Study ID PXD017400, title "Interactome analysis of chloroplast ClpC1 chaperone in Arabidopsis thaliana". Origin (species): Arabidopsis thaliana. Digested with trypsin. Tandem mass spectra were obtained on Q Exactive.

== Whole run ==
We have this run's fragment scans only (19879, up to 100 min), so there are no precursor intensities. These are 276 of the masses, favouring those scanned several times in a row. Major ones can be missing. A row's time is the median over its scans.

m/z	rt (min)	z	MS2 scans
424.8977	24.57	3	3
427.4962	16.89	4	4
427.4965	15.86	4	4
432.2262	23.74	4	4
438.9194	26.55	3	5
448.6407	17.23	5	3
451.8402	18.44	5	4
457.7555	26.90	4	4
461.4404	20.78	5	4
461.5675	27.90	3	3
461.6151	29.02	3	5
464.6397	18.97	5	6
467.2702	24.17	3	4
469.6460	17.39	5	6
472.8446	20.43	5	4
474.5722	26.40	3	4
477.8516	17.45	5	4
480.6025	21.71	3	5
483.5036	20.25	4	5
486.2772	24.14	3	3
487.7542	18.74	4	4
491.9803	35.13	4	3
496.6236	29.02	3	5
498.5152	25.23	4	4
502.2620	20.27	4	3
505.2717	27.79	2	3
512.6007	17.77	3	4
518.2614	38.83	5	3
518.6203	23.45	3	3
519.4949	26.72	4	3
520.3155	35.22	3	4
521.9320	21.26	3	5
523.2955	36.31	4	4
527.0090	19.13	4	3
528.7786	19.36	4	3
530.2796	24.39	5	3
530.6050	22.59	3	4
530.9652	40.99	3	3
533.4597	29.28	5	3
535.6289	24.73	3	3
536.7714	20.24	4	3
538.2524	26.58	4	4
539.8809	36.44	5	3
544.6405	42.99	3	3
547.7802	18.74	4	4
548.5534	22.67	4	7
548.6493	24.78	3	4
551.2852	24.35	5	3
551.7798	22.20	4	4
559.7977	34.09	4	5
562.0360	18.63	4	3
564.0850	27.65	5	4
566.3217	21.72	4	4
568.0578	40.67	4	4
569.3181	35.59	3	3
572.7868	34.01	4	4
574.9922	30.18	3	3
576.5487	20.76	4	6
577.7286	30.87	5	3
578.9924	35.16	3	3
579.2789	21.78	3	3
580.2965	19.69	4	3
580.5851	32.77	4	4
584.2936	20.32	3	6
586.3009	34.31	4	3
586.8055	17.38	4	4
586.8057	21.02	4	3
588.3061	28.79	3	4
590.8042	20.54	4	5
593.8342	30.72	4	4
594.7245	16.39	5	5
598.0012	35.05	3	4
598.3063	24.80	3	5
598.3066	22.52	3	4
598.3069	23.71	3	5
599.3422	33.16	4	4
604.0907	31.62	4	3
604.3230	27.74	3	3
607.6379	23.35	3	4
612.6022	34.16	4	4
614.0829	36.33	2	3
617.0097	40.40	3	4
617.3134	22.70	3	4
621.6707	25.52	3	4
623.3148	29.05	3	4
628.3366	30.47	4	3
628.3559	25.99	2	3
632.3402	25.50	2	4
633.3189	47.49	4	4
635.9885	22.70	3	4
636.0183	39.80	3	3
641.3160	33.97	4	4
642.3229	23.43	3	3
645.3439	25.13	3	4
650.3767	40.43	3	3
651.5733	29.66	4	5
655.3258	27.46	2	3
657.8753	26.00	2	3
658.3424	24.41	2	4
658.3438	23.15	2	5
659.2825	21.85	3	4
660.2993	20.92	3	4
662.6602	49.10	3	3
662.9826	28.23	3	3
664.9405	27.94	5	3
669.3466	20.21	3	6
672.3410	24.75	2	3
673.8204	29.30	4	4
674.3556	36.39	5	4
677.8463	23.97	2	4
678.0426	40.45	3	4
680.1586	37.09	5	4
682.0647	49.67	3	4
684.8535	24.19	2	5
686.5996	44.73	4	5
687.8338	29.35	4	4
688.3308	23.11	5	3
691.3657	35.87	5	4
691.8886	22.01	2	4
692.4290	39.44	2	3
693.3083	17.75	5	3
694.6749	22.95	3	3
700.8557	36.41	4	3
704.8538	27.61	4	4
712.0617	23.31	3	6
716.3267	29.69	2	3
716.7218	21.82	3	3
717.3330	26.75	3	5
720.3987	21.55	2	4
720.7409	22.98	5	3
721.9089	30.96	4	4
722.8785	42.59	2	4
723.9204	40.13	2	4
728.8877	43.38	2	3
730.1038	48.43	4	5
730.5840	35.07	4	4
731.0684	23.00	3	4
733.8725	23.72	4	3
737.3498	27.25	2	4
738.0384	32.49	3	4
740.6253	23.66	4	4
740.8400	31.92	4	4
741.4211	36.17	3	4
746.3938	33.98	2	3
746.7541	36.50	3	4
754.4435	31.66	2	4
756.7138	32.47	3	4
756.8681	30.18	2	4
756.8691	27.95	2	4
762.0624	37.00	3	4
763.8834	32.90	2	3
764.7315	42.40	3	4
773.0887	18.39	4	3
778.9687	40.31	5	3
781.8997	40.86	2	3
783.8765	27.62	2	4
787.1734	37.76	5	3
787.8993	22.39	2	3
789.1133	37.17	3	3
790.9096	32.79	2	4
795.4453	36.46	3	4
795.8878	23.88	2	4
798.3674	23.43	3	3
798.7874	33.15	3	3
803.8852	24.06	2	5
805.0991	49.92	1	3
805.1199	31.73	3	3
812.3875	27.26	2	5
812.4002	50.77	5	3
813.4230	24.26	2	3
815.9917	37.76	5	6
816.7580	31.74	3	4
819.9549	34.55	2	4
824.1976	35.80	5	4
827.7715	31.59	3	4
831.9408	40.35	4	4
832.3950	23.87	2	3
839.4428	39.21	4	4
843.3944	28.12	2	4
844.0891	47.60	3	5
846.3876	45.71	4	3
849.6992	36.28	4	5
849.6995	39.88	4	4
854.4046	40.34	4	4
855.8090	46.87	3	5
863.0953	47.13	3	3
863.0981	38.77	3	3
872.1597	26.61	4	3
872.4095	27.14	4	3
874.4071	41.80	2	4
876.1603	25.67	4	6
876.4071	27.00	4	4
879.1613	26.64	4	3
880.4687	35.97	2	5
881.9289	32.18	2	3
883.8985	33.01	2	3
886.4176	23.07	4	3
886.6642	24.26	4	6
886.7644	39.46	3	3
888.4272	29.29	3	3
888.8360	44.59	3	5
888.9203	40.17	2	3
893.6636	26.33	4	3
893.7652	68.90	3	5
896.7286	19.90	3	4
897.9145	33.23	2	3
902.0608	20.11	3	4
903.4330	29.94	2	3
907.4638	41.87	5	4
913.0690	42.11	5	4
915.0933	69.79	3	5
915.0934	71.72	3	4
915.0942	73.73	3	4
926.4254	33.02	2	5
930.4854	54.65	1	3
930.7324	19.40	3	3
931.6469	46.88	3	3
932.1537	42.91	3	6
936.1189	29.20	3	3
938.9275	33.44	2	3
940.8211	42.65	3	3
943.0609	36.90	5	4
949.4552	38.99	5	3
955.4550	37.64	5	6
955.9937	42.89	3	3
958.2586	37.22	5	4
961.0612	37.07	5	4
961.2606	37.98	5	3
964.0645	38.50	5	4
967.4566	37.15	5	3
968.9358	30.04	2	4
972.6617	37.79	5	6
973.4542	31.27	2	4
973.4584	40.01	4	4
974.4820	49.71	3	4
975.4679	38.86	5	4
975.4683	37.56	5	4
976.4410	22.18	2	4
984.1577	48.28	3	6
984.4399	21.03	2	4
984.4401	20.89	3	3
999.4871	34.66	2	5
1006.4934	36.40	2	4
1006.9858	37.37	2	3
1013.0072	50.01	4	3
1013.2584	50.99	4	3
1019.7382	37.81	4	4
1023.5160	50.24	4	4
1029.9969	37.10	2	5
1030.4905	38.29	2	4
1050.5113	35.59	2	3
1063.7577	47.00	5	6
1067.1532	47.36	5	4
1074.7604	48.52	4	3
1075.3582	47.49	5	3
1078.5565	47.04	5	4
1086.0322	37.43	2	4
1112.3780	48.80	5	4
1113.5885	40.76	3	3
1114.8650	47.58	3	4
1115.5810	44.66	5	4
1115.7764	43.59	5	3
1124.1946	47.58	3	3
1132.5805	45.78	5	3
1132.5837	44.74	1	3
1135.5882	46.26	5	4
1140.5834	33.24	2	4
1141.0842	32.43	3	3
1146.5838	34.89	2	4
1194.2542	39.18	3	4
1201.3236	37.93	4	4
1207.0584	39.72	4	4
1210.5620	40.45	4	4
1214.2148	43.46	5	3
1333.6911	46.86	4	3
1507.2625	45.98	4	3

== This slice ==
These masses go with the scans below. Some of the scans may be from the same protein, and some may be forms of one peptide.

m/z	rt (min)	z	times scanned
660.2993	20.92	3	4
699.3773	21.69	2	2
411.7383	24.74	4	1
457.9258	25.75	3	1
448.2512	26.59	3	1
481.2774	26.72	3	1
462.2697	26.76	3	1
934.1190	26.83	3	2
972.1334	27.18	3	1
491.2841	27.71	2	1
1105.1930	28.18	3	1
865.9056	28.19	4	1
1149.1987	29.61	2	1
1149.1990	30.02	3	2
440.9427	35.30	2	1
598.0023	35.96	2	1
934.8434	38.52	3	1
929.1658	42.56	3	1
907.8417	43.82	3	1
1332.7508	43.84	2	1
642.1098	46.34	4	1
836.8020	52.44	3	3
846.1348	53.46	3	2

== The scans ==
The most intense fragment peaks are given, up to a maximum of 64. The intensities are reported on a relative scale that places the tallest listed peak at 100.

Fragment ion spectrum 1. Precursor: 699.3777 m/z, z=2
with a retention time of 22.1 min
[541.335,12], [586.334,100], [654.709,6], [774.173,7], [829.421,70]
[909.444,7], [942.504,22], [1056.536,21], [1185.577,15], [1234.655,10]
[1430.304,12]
Leading candidate: VLENLGADPSNIR (probable)
Protein: Chaperone protein ClpC1, chloroplastic (CLPC1, Q9FI56) (or a close relative)
Identified fragments: {"y5": 586.334, "y8 +GAD": 829.421, "y9 +L": 942.504, "y10 +N": 1056.536, "y11 +E": 1185.577}

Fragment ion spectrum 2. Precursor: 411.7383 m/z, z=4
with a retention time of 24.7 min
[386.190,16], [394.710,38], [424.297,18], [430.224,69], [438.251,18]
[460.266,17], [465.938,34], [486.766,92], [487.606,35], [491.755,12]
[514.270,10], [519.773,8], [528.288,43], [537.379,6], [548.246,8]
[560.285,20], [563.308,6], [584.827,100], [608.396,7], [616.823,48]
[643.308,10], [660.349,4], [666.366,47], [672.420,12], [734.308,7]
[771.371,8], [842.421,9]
Leading candidate: AIKVIM[Oxidation]LAQEEARR (secure)
Protein: Chaperone protein ClpC1, chloroplastic (CLPC1, Q9FI56)
Identified fragments: {"y5": 660.349, "y6++ +Q": 394.710, "y7++ +A": 430.224, "y8++ +L": 486.766, "y9++ +M[Oxidation]": 560.285, "y10++ +I": 616.823, "y11++ +V": 666.366, "b6": 672.420, "y4-NH3": 514.270, "y5-NH3": 643.308, "y6-NH3": 771.371, "y6-NH3++": 386.190, "y7-NH3": 842.421, "y9-CH4SO++": 528.288, "y10-CH4SO++": 584.827}

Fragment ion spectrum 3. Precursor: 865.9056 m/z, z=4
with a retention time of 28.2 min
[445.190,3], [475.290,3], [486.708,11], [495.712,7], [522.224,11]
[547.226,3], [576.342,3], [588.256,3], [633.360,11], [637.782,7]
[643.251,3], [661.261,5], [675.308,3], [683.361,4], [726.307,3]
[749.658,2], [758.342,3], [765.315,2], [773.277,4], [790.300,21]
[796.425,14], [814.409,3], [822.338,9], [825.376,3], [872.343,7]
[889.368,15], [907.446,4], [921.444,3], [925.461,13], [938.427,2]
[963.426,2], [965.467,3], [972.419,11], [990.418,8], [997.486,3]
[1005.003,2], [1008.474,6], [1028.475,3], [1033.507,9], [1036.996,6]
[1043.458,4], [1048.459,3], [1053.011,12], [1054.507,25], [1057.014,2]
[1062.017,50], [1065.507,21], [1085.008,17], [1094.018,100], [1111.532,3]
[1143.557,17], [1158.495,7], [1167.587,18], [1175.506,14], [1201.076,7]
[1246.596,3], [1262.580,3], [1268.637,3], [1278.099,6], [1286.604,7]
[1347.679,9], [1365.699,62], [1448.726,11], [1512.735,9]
Leading candidate: M[Oxidation]VGENNEVTANVGGGSSSNKM[Oxidation]PTLEEYGTNLTK (secure)
Protein: Chaperone protein ClpC1, chloroplastic (CLPC1, Q9FI56)
Identified fragments: {"y4": 475.290, "y5 +T": 576.342, "y6 +G": 633.360, "y7 +Y": 796.425, "y8 +E": 925.461, "y9 +E": 1054.507, "y10 +L": 1167.587, "y11 +T": 1268.637, "y12 +P": 1365.699, "y12++": 683.361, "y13 +M[Oxidation]": 1512.735, "y16++ +SNK": 921.444, "y18++ +SS": 1008.474, "y19++ +G": 1036.996, "y20++ +G": 1065.507, "y21++ +G": 1094.018, "y22++ +V": 1143.557, "y25++ +TAN": 1286.604, "b5": 547.226, "b6 +N": 661.261, "b7 +E": 790.300, "b8 +V": 889.368, "b9 +T": 990.418, "b11 +AN": 1175.506, "b21++": 1048.459, "y8-H2O": 907.446, "y12-H2O": 1347.679, "y13-CH4SO": 1448.726, "y19-CH4SO++": 1005.003, "y19-NH3++": 1028.475, "y20-CH4SO++": 1033.507, "y21-CH4SO++": 1062.017, "y21-H2O++": 1085.008, "y25-NH3++": 1278.099, "b6-H2O": 643.251, "b7-CH4SO": 726.307, "b7-NH3": 773.277, "b8-CH4SO": 825.376, "b8-NH3": 872.343, "b9-H2O": 972.419, "b10-H2O": 1043.458, "b11-NH3": 1158.495}

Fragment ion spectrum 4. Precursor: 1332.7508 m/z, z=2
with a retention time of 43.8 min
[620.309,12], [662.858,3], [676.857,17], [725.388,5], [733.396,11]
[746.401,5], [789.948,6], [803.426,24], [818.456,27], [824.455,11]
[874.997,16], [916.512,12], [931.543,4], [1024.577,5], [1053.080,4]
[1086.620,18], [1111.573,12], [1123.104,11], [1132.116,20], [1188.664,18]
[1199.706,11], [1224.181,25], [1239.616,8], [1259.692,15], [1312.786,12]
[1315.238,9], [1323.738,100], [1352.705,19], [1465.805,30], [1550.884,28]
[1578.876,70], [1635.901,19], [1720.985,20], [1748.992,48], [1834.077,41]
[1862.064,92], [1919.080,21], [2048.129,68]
Leading candidate: RLGHNFVGTEQILLGLIGEGTGIAAK (secure)
Protein: Chaperone protein ClpC1, chloroplastic (CLPC1, Q9FI56) (or a close relative)
Identified fragments: {"y8": 746.401, "y9 +G": 803.426, "y10 +I": 916.512, "y12 +GL": 1086.620, "y13 +L": 1199.706, "y14 +L": 1312.786, "b6": 725.388, "b7 +V": 824.455, "b10 +GTE": 1111.573, "b11 +Q": 1239.616, "b12 +I": 1352.705, "b13 +L": 1465.805, "b13++": 733.396, "b14 +L": 1578.876, "b14++": 789.948, "b15 +G": 1635.901, "b15++": 818.456, "b16 +L": 1748.992, "b16++": 874.997, "b17 +I": 1862.064, "b17++": 931.543, "b18 +G": 1919.080, "b19 +E": 2048.129, "b19++": 1024.577, "b20++ +G": 1053.080, "b22++ +TG": 1132.116, "b23++ +I": 1188.664, "b24++ +A": 1224.181, "b25++ +A": 1259.692, "b22-H2O++": 1123.104, "a14": 1550.884, "a16": 1720.985, "a17": 1834.077, "precursor-H2O++": 1323.738}

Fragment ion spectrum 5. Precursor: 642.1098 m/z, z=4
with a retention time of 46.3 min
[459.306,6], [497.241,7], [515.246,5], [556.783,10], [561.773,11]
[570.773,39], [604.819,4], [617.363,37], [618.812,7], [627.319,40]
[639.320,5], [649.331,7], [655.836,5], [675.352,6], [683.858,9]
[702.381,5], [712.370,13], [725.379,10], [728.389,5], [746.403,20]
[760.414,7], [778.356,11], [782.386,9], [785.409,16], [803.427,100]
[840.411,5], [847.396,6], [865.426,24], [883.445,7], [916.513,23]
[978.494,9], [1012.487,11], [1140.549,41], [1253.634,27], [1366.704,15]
Leading candidate: LGH[Carbamidomethyl]NFVGTEQILLGLIGEGTGIAAK (outside chance); else [Carbamidomethyl]-LGHNFVGTEQILLGLIGEGTGIAAK (outside chance)
Protein: Chaperone protein ClpC1, chloroplastic (CLPC1, Q9FI56) (or a close relative), if the peptide is right
Identified fragments for the first candidate: {"y7": 617.363, "y8 +E": 746.403, "y9 +G": 803.427, "y10 +I": 916.513, "b6": 725.379, "b7 +G": 782.386, "b8 +T": 883.445, "b9 +E": 1012.487, "b10 +Q": 1140.549, "b10++": 570.773, "b11 +I": 1253.634, "b11++": 627.319, "b12 +L": 1366.704, "b12++": 683.858, "y8-H2O": 728.389, "y9-H2O": 785.409, "b8-H2O": 865.426, "b10-H2O++": 561.773, "b11-NH3++": 618.812, "b12-NH3++": 675.352, "b14-NH3++": 760.414}

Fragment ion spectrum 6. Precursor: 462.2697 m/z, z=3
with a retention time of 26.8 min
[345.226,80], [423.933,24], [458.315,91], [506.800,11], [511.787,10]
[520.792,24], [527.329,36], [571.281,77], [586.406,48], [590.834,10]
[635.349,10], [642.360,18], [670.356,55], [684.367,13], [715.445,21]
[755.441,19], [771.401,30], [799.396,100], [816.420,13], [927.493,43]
Leading candidate: DARVEVEKIIGR (probable)
Protein: Chaperone protein ClpC1, chloroplastic (CLPC1, Q9FI56)
Identified fragments: {"y3 +IGR": 345.226, "y4 +I": 458.315, "y5 +K": 586.406, "y6 +E": 715.445, "b5": 571.281, "b6 +V": 670.356, "b7 +E": 799.396, "b8 +K": 927.493, "b9++ +I": 520.792, "b9-H2O++": 511.787, "a6": 642.360, "a7": 771.401}

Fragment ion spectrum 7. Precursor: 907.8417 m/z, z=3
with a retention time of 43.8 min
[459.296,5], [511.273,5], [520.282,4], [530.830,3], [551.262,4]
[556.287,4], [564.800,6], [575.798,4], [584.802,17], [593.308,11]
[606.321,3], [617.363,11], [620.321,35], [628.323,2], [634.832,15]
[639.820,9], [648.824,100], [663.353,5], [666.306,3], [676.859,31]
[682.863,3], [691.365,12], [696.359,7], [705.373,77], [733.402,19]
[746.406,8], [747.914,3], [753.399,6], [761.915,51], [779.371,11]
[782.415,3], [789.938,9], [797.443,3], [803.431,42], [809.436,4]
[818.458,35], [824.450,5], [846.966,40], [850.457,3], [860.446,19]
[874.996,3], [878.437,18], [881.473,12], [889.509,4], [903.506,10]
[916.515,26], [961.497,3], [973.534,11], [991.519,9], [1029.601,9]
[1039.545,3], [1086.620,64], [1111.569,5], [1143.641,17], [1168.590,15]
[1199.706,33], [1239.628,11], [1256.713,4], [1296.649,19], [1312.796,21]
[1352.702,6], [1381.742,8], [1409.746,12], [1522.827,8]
Leading candidate: RLGH[Carbamidomethyl]NFVGTEQILLGLIGEGTGIAAK (uncertain); else [Carbamidomethyl]-RLGHNFVGTEQILLGLIGEGTGIAAK (outside chance)
Protein: Chaperone protein ClpC1, chloroplastic (CLPC1, Q9FI56) (or a close relative), if the peptide is right
Identified fragments for the first candidate: {"y5": 459.296, "y7 +GT": 617.363, "y8 +E": 746.406, "y9 +G": 803.431, "y10 +I": 916.515, "y11 +L": 1029.601, "y12 +G": 1086.620, "y13 +L": 1199.706, "y14 +L": 1312.796, "b6": 782.415, "b7 +V": 881.473, "b9 +GT": 1039.545, "b9++": 520.282, "b10 +E": 1168.590, "b10++": 584.802, "b11 +Q": 1296.649, "b11++": 648.824, "b12 +I": 1409.746, "b12++": 705.373, "b13 +L": 1522.827, "b13++": 761.915, "b14++ +L": 818.458, "b15++ +G": 846.966, "b16++ +L": 903.506, "b9-H2O++": 511.273, "b10-H2O++": 575.798, "b11-H2O++": 639.820, "b12-H2O++": 696.359, "b13-NH3++": 753.399, "b14-H2O++": 809.436, "a12": 1381.742}

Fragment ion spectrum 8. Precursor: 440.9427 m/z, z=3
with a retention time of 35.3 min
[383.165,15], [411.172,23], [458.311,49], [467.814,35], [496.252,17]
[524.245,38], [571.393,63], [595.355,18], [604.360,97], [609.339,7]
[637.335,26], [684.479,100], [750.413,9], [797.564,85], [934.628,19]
Leading candidate: IGSEHLLLGLLR (probable)
Protein: Chaperone protein ClpC1, chloroplastic (CLPC1, Q9FI56) (or a close relative)
Identified fragments: {"y4": 458.311, "y5 +L": 571.393, "y6 +L": 684.479, "y7 +L": 797.564, "y8 +H": 934.628, "y8++": 467.814, "y11++ +GSE": 604.360, "b5": 524.245, "b6 +L": 637.335, "b7 +L": 750.413, "y11-H2O++": 595.355, "a5": 496.252, "a6": 609.339}

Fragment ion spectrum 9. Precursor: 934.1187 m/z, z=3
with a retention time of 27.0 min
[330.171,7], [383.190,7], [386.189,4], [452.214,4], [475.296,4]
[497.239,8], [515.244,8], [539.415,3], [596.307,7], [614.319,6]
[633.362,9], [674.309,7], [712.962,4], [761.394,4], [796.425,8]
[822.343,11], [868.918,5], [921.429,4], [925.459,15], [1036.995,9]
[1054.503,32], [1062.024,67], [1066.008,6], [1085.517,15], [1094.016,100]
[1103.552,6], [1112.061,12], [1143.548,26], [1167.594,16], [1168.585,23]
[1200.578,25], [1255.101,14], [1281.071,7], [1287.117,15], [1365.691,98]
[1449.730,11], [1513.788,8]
Relative to scan 3, the neutral mass is about 660.26 Da lighter. Recurring here: that scan's y7, y8, y9, y10, y12, y19++, y21++ and y22++. Shifted by that mass: scan 3's b11 to 515.244 (b5 here).
Leading candidate: EVTANVGGGSSSNKM[Oxidation]PTLEEYGTNLTK (probable)
Protein: Chaperone protein ClpC1, chloroplastic (CLPC1, Q9FI56)
Identified fragments: {"y4": 475.296, "y6 +GT": 633.362, "y7 +Y": 796.425, "y8 +E": 925.459, "y9 +E": 1054.503, "y10 +L": 1167.594, "y12 +PT": 1365.691, "y19++": 1036.995, "y21++ +GG": 1094.016, "y22++ +V": 1143.548, "y23++ +N": 1200.578, "b3 +EVT": 330.171, "b5 +AN": 515.244, "b6 +V": 614.319, "y15-H2O++": 868.918, "y21-CH4SO++": 1062.024, "y21-NH3++": 1085.517, "b4-H2O": 383.190, "b5-H2O": 497.239, "b6-H2O": 596.307}

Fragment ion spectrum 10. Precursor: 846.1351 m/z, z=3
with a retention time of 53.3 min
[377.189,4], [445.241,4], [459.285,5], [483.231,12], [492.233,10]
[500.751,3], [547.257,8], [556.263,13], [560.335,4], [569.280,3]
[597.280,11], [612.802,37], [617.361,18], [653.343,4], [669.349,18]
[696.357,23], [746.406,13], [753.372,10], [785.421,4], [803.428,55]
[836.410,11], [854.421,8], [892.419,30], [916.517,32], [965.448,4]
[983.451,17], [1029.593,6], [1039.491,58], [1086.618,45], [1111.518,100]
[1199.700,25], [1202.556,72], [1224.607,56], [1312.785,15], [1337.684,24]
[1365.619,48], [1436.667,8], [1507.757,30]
Against scan 4, this peptide measures about 128.10 Da lighter. Shared peaks include scan 4's y8, y9, y10, y12, y13 and y14. Shifted by that mass: scan 4's b6 to 597.280 (b5 here), b7 to 696.357 (b6 here), b10 to 983.451 (b9 here), b11 to 1111.518 (b10 here), b12 to 1224.607 (b11 here).
Leading candidate: [Formyl]-LGHNFVGTEQILLGLIGEGTGIAAK (favoured)
Protein: Chaperone protein ClpC1, chloroplastic (CLPC1, Q9FI56) (or a close relative), if the peptide is right
Identified fragments: {"y5": 459.285, "y6 +T": 560.335, "y7 +G": 617.361, "y8 +E": 746.406, "y9 +G": 803.428, "y10 +I": 916.517, "y11 +L": 1029.593, "y12 +G": 1086.618, "y13 +L": 1199.700, "y14 +L": 1312.785, "b5": 597.280, "b6 +V": 696.357, "b7 +G": 753.372, "b7++": 377.189, "b8 +T": 854.421, "b9 +E": 983.451, "b9++": 492.233, "b10 +Q": 1111.518, "b10++": 556.263, "b11 +I": 1224.607, "b11++": 612.802, "b12 +L": 1337.684, "b12++": 669.349, "y9-H2O": 785.421, "b8-H2O": 836.410, "b9-H2O": 965.448, "b9-H2O++": 483.231, "b10-H2O++": 547.257, "a5": 569.280}

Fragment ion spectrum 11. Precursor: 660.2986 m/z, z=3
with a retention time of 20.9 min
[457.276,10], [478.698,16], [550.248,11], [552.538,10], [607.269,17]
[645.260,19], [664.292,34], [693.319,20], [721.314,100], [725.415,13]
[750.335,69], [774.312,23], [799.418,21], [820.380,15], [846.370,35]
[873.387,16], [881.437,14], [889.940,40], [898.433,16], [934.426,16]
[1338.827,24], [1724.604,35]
Leading candidate: MVGENNEVTANVGGGS[Formyl]SSNK (outside chance); else MVGENNEVTANVGGGSS[Formyl]SNK (outside chance); else MVGENNEVTANVGGGSSS[Formyl]NK (outside chance)
Protein: Chaperone protein ClpC1, chloroplastic (CLPC1, Q9FI56)
Identified fragments for the first candidate: {"y5": 550.248, "y6 +G": 607.269, "y7 +G": 664.292, "y8 +G": 721.314, "y9 +V": 820.380, "y10 +N": 934.426, "b7": 774.312, "b8 +V": 873.387}

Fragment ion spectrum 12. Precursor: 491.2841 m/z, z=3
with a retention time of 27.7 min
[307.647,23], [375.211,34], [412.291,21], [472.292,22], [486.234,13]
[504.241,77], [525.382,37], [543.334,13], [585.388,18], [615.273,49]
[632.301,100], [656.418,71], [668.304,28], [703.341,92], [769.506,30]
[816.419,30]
Leading candidate: AIKVIMLAQEEAR (secure)
Protein: Chaperone protein ClpC1, chloroplastic (CLPC1, Q9FI56)
Identified fragments: {"y4": 504.241, "y5 +Q": 632.301, "y6 +A": 703.341, "y7 +L": 816.419, "b4": 412.291, "b5 +I": 525.382, "b6 +M": 656.418, "b7 +L": 769.506, "y4-H2O": 486.234, "y5-NH3": 615.273, "y5-H2O++": 307.647}

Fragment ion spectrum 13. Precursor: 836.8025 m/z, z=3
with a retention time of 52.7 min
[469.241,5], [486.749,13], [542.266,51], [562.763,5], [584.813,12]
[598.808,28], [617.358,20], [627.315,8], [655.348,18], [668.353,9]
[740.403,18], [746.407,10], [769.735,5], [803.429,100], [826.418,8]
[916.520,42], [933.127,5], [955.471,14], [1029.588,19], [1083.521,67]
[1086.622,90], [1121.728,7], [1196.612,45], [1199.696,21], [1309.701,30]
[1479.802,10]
Compared with scan 4, this peptide measures about 156.10 Da lighter. Recurring here: scan 4's y8, y9, y10, y12 and y13. Shifted by that mass: scan 4's b7 to 668.353 (b6 here), b10 to 955.471 (b9 here), b11 to 1083.521 (b10 here), b12 to 1196.612 (b11 here), b13 to 1309.701 (b12 here).
Leading candidate: LGHNFVGTEQILLGLIGEGTGIAAK (secure)
Protein: Chaperone protein ClpC1, chloroplastic (CLPC1, Q9FI56) (or a close relative)
Identified fragments: {"y7": 617.358, "y8 +E": 746.407, "y9 +G": 803.429, "y10 +I": 916.520, "y11 +L": 1029.588, "y12 +G": 1086.622, "y13 +L": 1199.696, "b6": 668.353, "b8 +GT": 826.418, "b9 +E": 955.471, "b10 +Q": 1083.521, "b10++": 542.266, "b11 +I": 1196.612, "b11++": 598.808, "b12 +L": 1309.701, "b12++": 655.348, "b14 +LG": 1479.802, "b14++": 740.403}

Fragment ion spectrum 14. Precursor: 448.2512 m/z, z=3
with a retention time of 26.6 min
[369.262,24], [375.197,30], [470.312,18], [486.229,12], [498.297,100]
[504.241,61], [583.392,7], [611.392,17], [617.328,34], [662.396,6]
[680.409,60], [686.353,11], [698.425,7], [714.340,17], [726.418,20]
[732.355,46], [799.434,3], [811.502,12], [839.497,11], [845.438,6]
Leading candidate: RVLELS[Formyl]LEEAR (probable)
Protein: Chaperone protein ClpC1, chloroplastic (CLPC1, Q9FI56) (or a close relative)
Identified fragments: {"y3 +EAR": 375.197, "y4 +E": 504.241, "y5 +L": 617.328, "y6 +S[Formyl]": 732.355, "y7 +L": 845.438, "b3 +RVL": 369.262, "b4 +E": 498.297, "b5 +L": 611.392, "b6 +S[Formyl]": 726.418, "b7 +L": 839.497, "y4-H2O": 486.229, "y6-H2O": 714.340, "a4": 470.312, "a5": 583.392, "a6": 698.425, "a7": 811.502}

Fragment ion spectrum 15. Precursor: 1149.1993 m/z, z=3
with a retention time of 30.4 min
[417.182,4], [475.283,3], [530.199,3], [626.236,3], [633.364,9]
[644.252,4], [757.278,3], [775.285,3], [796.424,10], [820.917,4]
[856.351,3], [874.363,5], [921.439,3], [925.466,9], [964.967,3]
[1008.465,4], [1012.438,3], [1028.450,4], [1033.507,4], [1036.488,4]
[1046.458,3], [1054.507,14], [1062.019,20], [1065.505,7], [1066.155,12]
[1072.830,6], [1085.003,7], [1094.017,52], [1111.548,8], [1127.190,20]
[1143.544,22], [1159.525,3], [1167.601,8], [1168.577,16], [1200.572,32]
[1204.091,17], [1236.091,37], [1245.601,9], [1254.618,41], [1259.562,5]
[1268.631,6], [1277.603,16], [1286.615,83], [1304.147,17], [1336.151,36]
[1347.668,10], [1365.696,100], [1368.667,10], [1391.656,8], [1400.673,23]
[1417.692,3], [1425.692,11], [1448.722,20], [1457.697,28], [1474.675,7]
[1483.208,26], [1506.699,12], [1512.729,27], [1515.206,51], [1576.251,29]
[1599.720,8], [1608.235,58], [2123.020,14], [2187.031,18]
Compared with scan 3, the neutral mass is about 15.02 Da lighter. Shared peaks include scan 3's y10, y11, y12, y13, y20++, y21++, y22++ and y25++. Moved by the same mass: scan 3's b7 to 775.285, b8 to 874.363.
Leading candidate: MVGEN[Deamidated]NEVTANVGGGSSSNKM[Oxidation]PTLEEYGTNLTK (probable); else MVGENN[Deamidated]EVTANVGGGSSSNKM[Oxidation]PTLEEYGTNLTK (outside chance)
Protein: Chaperone protein ClpC1, chloroplastic (CLPC1, Q9FI56)
Identified fragments for the first candidate: {"y4": 475.283, "y6 +GT": 633.364, "y7 +Y": 796.424, "y8 +E": 925.466, "y9 +E": 1054.507, "y10 +L": 1167.601, "y11 +T": 1268.631, "y12 +P": 1365.696, "y13 +M[Oxidation]": 1512.729, "y14++ +K": 820.917, "y17++ +SSN": 964.967, "y20++ +GGS": 1065.505, "y21 +G": 2187.031, "y21++": 1094.017, "y22++ +V": 1143.544, "y23++ +N": 1200.572, "y24++ +A": 1236.091, "y25++ +T": 1286.615, "y26++ +V": 1336.151, "y27++ +E": 1400.673, "y28++ +N": 1457.697, "y29++ +N[Deamidated]": 1515.206, "y31++ +GE": 1608.235, "b4": 417.182, "b7 +N[Deamidated]NE": 775.285, "b8 +V": 874.363, "b10 +TA": 1046.458, "b12 +NV": 1259.562, "b31++": 1599.720, "y9-H2O": 1036.488, "y12-H2O": 1347.668, "y13-CH4SO": 1448.722, "y20-CH4SO++": 1033.507, "y21-CH4SO": 2123.020, "y21-CH4SO++": 1062.019, "y21-H2O++": 1085.003, "y22-CH4SO++": 1111.548, "y23-CH4SO++": 1168.577, "y24-CH4SO++": 1204.091, "y25-CH4SO++": 1254.618, "y25-H2O++": 1277.603, "y26-CH4SO++": 1304.147, "y27-CH4SO++": 1368.667, "y27-H2O++": 1391.656, "y28-CH4SO++": 1425.692, "y29-CH4SO++": 1483.208, "y29-NH3++": 1506.699, "b7-H2O": 757.278, "b8-H2O": 856.351, "b10-H2O": 1028.450}

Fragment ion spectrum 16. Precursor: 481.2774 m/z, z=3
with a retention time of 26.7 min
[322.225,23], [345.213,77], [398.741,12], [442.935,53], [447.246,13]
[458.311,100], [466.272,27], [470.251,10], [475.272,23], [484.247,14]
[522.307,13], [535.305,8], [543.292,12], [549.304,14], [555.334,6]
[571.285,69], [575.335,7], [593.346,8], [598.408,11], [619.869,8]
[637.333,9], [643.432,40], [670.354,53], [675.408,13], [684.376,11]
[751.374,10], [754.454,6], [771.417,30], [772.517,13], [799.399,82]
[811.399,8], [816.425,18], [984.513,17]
Leading candidate: DARVEVEK[Carbamidomethyl]IIGR (uncertain)
Protein: Chaperone protein ClpC1, chloroplastic (CLPC1, Q9FI56), if the peptide is right
Identified fragments: {"y4": 458.311, "y5 +K[Carbamidomethyl]": 643.432, "y11+++": 442.935, "b5": 571.285, "b6 +V": 670.354, "b7 +E": 799.399, "b8 +K[Carbamidomethyl]": 984.513, "b9++ +I": 549.304, "y6-H2O": 754.454, "y10-NH3++": 619.869, "b8-NH3++": 484.247, "a5": 543.292, "precursor-H2O+++": 475.272}

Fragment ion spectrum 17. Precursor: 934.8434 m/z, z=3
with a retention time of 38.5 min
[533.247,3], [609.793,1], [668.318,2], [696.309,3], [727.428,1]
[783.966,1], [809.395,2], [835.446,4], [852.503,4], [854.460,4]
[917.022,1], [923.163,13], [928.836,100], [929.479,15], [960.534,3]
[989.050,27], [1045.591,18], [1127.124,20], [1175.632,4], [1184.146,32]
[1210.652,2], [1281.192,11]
Leading candidate: QLGHNYIGSEHLLLGLLREGEGVAAR (probable)
Protein: Chaperone protein ClpC1, chloroplastic (CLPC1, Q9FI56) (or a close relative)
Identified fragments: {"y14++": 727.428, "y15++ +L": 783.966, "y16++ +H": 852.503, "y17++ +E": 917.022, "y18++ +S": 960.534, "y19++ +G": 989.050, "y20++ +I": 1045.591, "y21++ +Y": 1127.124, "y22++ +N": 1184.146, "y23+++ +H": 835.446, "y24++ +G": 1281.192, "y24+++": 854.460, "y12-NH3": 1210.652, "y22-NH3++": 1175.632, "b5-NH3": 533.247, "b6-NH3": 696.309, "b7-NH3": 809.395, "b11-H2O++": 609.793, "precursor-H2O+++": 928.836}

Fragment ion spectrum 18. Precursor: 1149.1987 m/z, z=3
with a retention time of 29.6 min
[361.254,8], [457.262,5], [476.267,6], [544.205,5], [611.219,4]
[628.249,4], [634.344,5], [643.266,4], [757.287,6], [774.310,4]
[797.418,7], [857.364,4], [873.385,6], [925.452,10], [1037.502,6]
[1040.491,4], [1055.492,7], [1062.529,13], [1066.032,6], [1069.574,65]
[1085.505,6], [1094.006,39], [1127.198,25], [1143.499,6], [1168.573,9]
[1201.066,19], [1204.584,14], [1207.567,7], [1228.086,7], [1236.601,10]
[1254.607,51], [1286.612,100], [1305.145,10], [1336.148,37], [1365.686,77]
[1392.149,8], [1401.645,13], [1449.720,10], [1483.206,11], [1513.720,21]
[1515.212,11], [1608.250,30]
Leading candidate: MVGENNEVTANVGGGSSSNKM[Oxidation]PTLEEYGTN[Deamidated]LTK (probable)
Protein: Chaperone protein ClpC1, chloroplastic (CLPC1, Q9FI56)
Identified fragments: {"y4": 476.267, "y6 +GT": 634.344, "y7 +Y": 797.418, "y9 +EE": 1055.492, "y10 +L": 1168.573, "y13 +M[Oxidation]PT": 1513.720, "y19++": 1037.502, "y23++": 1201.066, "y24++ +A": 1236.601, "y29++": 1515.212, "y31++ +GE": 1608.250, "b7": 774.310, "b8 +V": 873.385, "y13-CH4SO": 1449.720, "y21-H2O++": 1085.505, "y24-CH4SO++": 1204.584, "y24-NH3++": 1228.086, "y27-H2O++": 1392.149, "y29-CH4SO++": 1483.206, "b6-NH3": 628.249, "b7-NH3": 757.287}

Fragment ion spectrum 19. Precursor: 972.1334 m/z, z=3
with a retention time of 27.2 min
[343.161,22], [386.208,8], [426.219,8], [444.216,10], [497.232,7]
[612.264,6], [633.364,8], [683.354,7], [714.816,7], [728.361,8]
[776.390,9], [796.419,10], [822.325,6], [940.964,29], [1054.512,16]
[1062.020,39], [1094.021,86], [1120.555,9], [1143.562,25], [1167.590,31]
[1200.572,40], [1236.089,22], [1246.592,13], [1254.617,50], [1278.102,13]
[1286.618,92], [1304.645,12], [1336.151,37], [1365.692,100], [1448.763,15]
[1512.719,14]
Compared with scan 9, the neutral mass is about 114.04 Da heavier. The peaks in common include that scan's y6, y7, y9, y10, y12, y21++, y22++ and y23++. Shifted by that mass: that scan's b3 to 444.216 (b4 here), b6 to 728.361 (b7 here).
Leading candidate: NEVTANVGGGSSSNKM[Oxidation]PTLEEYGTNLTK (probable)
Protein: Chaperone protein ClpC1, chloroplastic (CLPC1, Q9FI56)
Identified fragments: {"y6": 633.364, "y7 +Y": 796.419, "y9 +EE": 1054.512, "y10 +L": 1167.590, "y12 +PT": 1365.692, "y12++": 683.354, "y13 +M[Oxidation]": 1512.719, "y21++": 1094.021, "y22++ +V": 1143.562, "y23++ +N": 1200.572, "y24++ +A": 1236.089, "y25++ +T": 1286.618, "y26++ +V": 1336.151, "b3 +NEV": 343.161, "b4 +T": 444.216, "b7 +ANV": 728.361, "y21-CH4SO++": 1062.020, "y25-CH4SO++": 1254.617, "y25-NH3++": 1278.102, "b5-H2O": 497.232, "b6-NH3": 612.264}

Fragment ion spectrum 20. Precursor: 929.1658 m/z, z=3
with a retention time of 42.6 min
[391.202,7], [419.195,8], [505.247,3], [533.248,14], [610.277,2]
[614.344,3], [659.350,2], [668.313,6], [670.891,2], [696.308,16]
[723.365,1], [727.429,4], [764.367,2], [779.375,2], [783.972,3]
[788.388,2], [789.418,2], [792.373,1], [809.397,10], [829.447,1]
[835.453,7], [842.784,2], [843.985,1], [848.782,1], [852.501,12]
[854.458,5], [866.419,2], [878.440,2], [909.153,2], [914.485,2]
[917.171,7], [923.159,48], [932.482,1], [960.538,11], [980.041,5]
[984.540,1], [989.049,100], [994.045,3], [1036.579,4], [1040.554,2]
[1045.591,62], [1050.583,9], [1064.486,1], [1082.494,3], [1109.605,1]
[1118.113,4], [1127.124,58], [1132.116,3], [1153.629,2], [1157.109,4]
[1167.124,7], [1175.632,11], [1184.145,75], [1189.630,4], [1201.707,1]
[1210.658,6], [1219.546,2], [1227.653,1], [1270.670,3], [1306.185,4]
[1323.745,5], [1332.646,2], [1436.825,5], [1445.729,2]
Compared with scan 17, this peptide measures about 17.03 Da lighter. Shared peaks include scan 17's y16++, y18++, y19++, y20++, y21++, y22++, y23+++ and y24+++.
Leading candidate: [Gln->pyro-Glu]-QLGHNYIGSEHLLLGLLREGEGVAAR (secure)
Protein: Chaperone protein ClpC1, chloroplastic (CLPC1, Q9FI56) (or a close relative)
Identified fragments: {"y7": 659.350, "y8 +E": 788.388, "y12++": 614.344, "y13++ +L": 670.891, "y14++ +L": 727.429, "y15++ +L": 783.972, "y16++ +H": 852.501, "y18++ +SE": 960.538, "y19++ +G": 989.049, "y20++ +I": 1045.591, "y21++ +Y": 1127.124, "y22++ +N": 1184.145, "y23+++ +H": 835.453, "y24+++ +G": 854.458, "b5": 533.248, "b6 +Y": 696.308, "b7 +I": 809.397, "b8 +G": 866.419, "b10 +SE": 1082.494, "b11 +H": 1219.546, "b11++": 610.277, "b12 +L": 1332.646, "b13 +L": 1445.729, "b13++": 723.365, "b21++": 1157.109, "b24++ +GVA": 1270.670, "b25++ +A": 1306.185, "y10-NH3": 1040.554, "y11-NH3": 1153.629, "y12-NH3": 1210.658, "y13-NH3": 1323.745, "y14-NH3": 1436.825, "y16-NH3++": 843.985, "y19-H2O++": 980.041, "y20-H2O++": 1036.579, "y21-H2O++": 1118.113, "y22-NH3++": 1175.632, "b7-NH3": 792.373, "b10-H2O": 1064.486, "a6": 668.313, "precursor-H2O+++": 923.159}

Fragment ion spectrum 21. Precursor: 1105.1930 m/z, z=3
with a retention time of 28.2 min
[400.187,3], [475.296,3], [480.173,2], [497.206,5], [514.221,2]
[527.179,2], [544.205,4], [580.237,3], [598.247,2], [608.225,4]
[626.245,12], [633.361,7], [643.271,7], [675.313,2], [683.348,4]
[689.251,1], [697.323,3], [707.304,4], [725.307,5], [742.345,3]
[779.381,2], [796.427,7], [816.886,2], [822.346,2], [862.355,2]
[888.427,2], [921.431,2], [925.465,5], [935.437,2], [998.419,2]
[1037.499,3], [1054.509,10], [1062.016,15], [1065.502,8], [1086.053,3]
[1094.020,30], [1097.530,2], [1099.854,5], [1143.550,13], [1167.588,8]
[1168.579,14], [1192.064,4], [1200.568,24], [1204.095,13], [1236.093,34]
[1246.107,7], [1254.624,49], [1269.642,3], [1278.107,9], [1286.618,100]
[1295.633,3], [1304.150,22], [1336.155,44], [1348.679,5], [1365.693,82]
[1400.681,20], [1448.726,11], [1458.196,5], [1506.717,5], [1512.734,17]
Against scan 3, the neutral mass is about 147.04 Da lighter. Recurring here: scan 3's y10, y12, y12++, y13, y20++, y21++, y22++ and y25++. Moved by the same mass: scan 3's b5 to 400.187 (b4 here), b6 to 514.221 (b5 here), b7 to 643.271 (b6 here), b8 to 742.345 (b7 here).
Leading candidate: VGENNEVTANVGGGSSSNKM[Oxidation]PTLEEYGTNLTK (secure)
Protein: Chaperone protein ClpC1, chloroplastic (CLPC1, Q9FI56)
Identified fragments: {"y4": 475.296, "y6 +GT": 633.361, "y7 +Y": 796.427, "y8 +E": 925.465, "y9 +E": 1054.509, "y10 +L": 1167.588, "y12 +PT": 1365.693, "y12++": 683.348, "y13 +M[Oxidation]": 1512.734, "y20++": 1065.502, "y21++ +G": 1094.020, "y22++ +V": 1143.550, "y23++ +N": 1200.568, "y24++ +A": 1236.093, "y25++ +T": 1286.618, "y26++ +V": 1336.155, "y27++ +E": 1400.681, "b4": 400.187, "b5 +N": 514.221, "b6 +E": 643.271, "b7 +V": 742.345, "y7-NH3": 779.381, "y9-NH3": 1037.499, "y12-NH3": 1348.679, "y13-CH4SO": 1448.726, "y21-CH4SO++": 1062.016, "y23-CH4SO++": 1168.579, "y23-NH3++": 1192.064, "y24-CH4SO++": 1204.095, "y25-CH4SO++": 1254.624, "y25-NH3++": 1278.107, "y26-CH4SO++": 1304.150, "b5-NH3": 497.206, "b6-NH3": 626.245, "b7-NH3": 725.307}

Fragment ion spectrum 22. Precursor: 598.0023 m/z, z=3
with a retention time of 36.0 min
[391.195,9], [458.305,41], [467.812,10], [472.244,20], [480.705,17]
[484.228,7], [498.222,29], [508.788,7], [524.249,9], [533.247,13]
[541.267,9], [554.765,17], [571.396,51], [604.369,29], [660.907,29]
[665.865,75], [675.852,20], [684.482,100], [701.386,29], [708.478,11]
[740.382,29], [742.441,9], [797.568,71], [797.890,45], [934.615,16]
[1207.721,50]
Against scan 8, this peptide measures about 471.18 Da heavier. Shared peaks include that scan's y4, y5, y6, y7, y8, y8++ and y11++.
Leading candidate: GHNYIGSEHLLLGLLR (secure)
Protein: Chaperone protein ClpC1, chloroplastic (CLPC1, Q9FI56) (or a close relative)
Identified fragments: {"y4": 458.305, "y5 +L": 571.396, "y6 +L": 684.482, "y7 +L": 797.568, "y8 +H": 934.615, "y8++": 467.812, "y11 +GSE": 1207.721, "y11++": 604.369, "y12++ +I": 660.907, "y13++ +Y": 742.441, "b9++": 498.222, "b10++ +L": 554.765}

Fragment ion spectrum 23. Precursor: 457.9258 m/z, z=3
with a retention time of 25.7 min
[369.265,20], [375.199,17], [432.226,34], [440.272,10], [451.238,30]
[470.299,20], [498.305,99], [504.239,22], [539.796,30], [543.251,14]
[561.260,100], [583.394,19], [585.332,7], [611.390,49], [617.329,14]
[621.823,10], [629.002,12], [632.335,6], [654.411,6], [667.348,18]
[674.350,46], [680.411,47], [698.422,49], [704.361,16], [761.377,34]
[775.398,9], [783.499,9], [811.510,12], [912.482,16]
Leading candidate: RVLELSLE[Carbamidomethyl]EAR (uncertain); else RVLELSLEE[Carbamidomethyl]AR (outside chance)
Protein: Chaperone protein ClpC1, chloroplastic (CLPC1, Q9FI56) (or a close relative), if the peptide is right
Identified fragments for the first candidate: {"y3 +EAR": 375.199, "y4 +E[Carbamidomethyl]": 561.260, "y5 +L": 674.350, "y6 +S": 761.377, "b3 +RVL": 369.265, "b4 +E": 498.305, "b5 +L": 611.390, "b6 +S": 698.422, "b7 +L": 811.510, "y4-H2O": 543.251, "b6-H2O": 680.411, "a5": 583.394}

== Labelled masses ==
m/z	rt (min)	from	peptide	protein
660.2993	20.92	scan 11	MVGENNEVTANVGGGS[Formyl]SSNK (site uncertain)	CLPC1
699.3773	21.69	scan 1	VLENLGADPSNIR	CLPC1 (or a close relative)
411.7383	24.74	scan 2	AIKVIM[Oxidation]LAQEEARR	CLPC1
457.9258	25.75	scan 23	RVLELSLE[Carbamidomethyl]EAR (only a guess)	CLPC1 (or a close relative), if the peptide is right
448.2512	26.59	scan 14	RVLELS[Formyl]LEEAR	CLPC1 (or a close relative)
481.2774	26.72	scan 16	DARVEVEK[Carbamidomethyl]IIGR (only a guess)	CLPC1, if the peptide is right
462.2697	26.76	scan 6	DARVEVEKIIGR	CLPC1
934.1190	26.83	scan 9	EVTANVGGGSSSNKM[Oxidation]PTLEEYGTNLTK	CLPC1
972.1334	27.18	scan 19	NEVTANVGGGSSSNKM[Oxidation]PTLEEYGTNLTK	CLPC1
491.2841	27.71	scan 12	AIKVIMLAQEEAR	CLPC1
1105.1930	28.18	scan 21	VGENNEVTANVGGGSSSNKM[Oxidation]PTLEEYGTNLTK	CLPC1
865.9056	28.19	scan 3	M[Oxidation]VGENNEVTANVGGGSSSNKM[Oxidation]PTLEEYGTNLTK	CLPC1
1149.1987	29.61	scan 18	MVGENNEVTANVGGGSSSNKM[Oxidation]PTLEEYGTN[Deamidated]LTK	CLPC1
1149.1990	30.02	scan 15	MVGEN[Deamidated]NEVTANVGGGSSSNKM[Oxidation]PTLEEYGTNLTK (site uncertain)	CLPC1
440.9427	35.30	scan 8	IGSEHLLLGLLR	CLPC1 (or a close relative)
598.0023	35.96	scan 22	GHNYIGSEHLLLGLLR	CLPC1 (or a close relative)
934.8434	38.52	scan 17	QLGHNYIGSEHLLLGLLREGEGVAAR	CLPC1 (or a close relative)
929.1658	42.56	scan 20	[Gln->pyro-Glu]-QLGHNYIGSEHLLLGLLREGEGVAAR	CLPC1 (or a close relative)
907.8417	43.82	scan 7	RLGH[Carbamidomethyl]NFVGTEQILLGLIGEGTGIAAK (only a guess)	CLPC1 (or a close relative), if the peptide is right
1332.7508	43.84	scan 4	RLGHNFVGTEQILLGLIGEGTGIAAK	CLPC1 (or a close relative)
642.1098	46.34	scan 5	LGH[Carbamidomethyl]NFVGTEQILLGLIGEGTGIAAK (only a guess)	CLPC1 (or a close relative), if the peptide is right
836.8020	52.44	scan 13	LGHNFVGTEQILLGLIGEGTGIAAK	CLPC1 (or a close relative)
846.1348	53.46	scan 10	[Formyl]-LGHNFVGTEQILLGLIGEGTGIAAK (uncertain)	CLPC1 (or a close relative), if the peptide is right

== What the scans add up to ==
- Scans 1, 2, 3, 4, 6, 8, 9, 11, 12, 13, 14, 15, 17, 18, 19, 20, 21 and 22: 15 peptides of Chaperone protein ClpC1, chloroplastic (CLPC1, Q9FI56). These scans cover residues 102-140, 151-162, 179-228 and 234-266 of its 929 residues. 7 of the peptides could also come from a close relative. Scans 5, 7, 10, 16 and 23 may belong here too.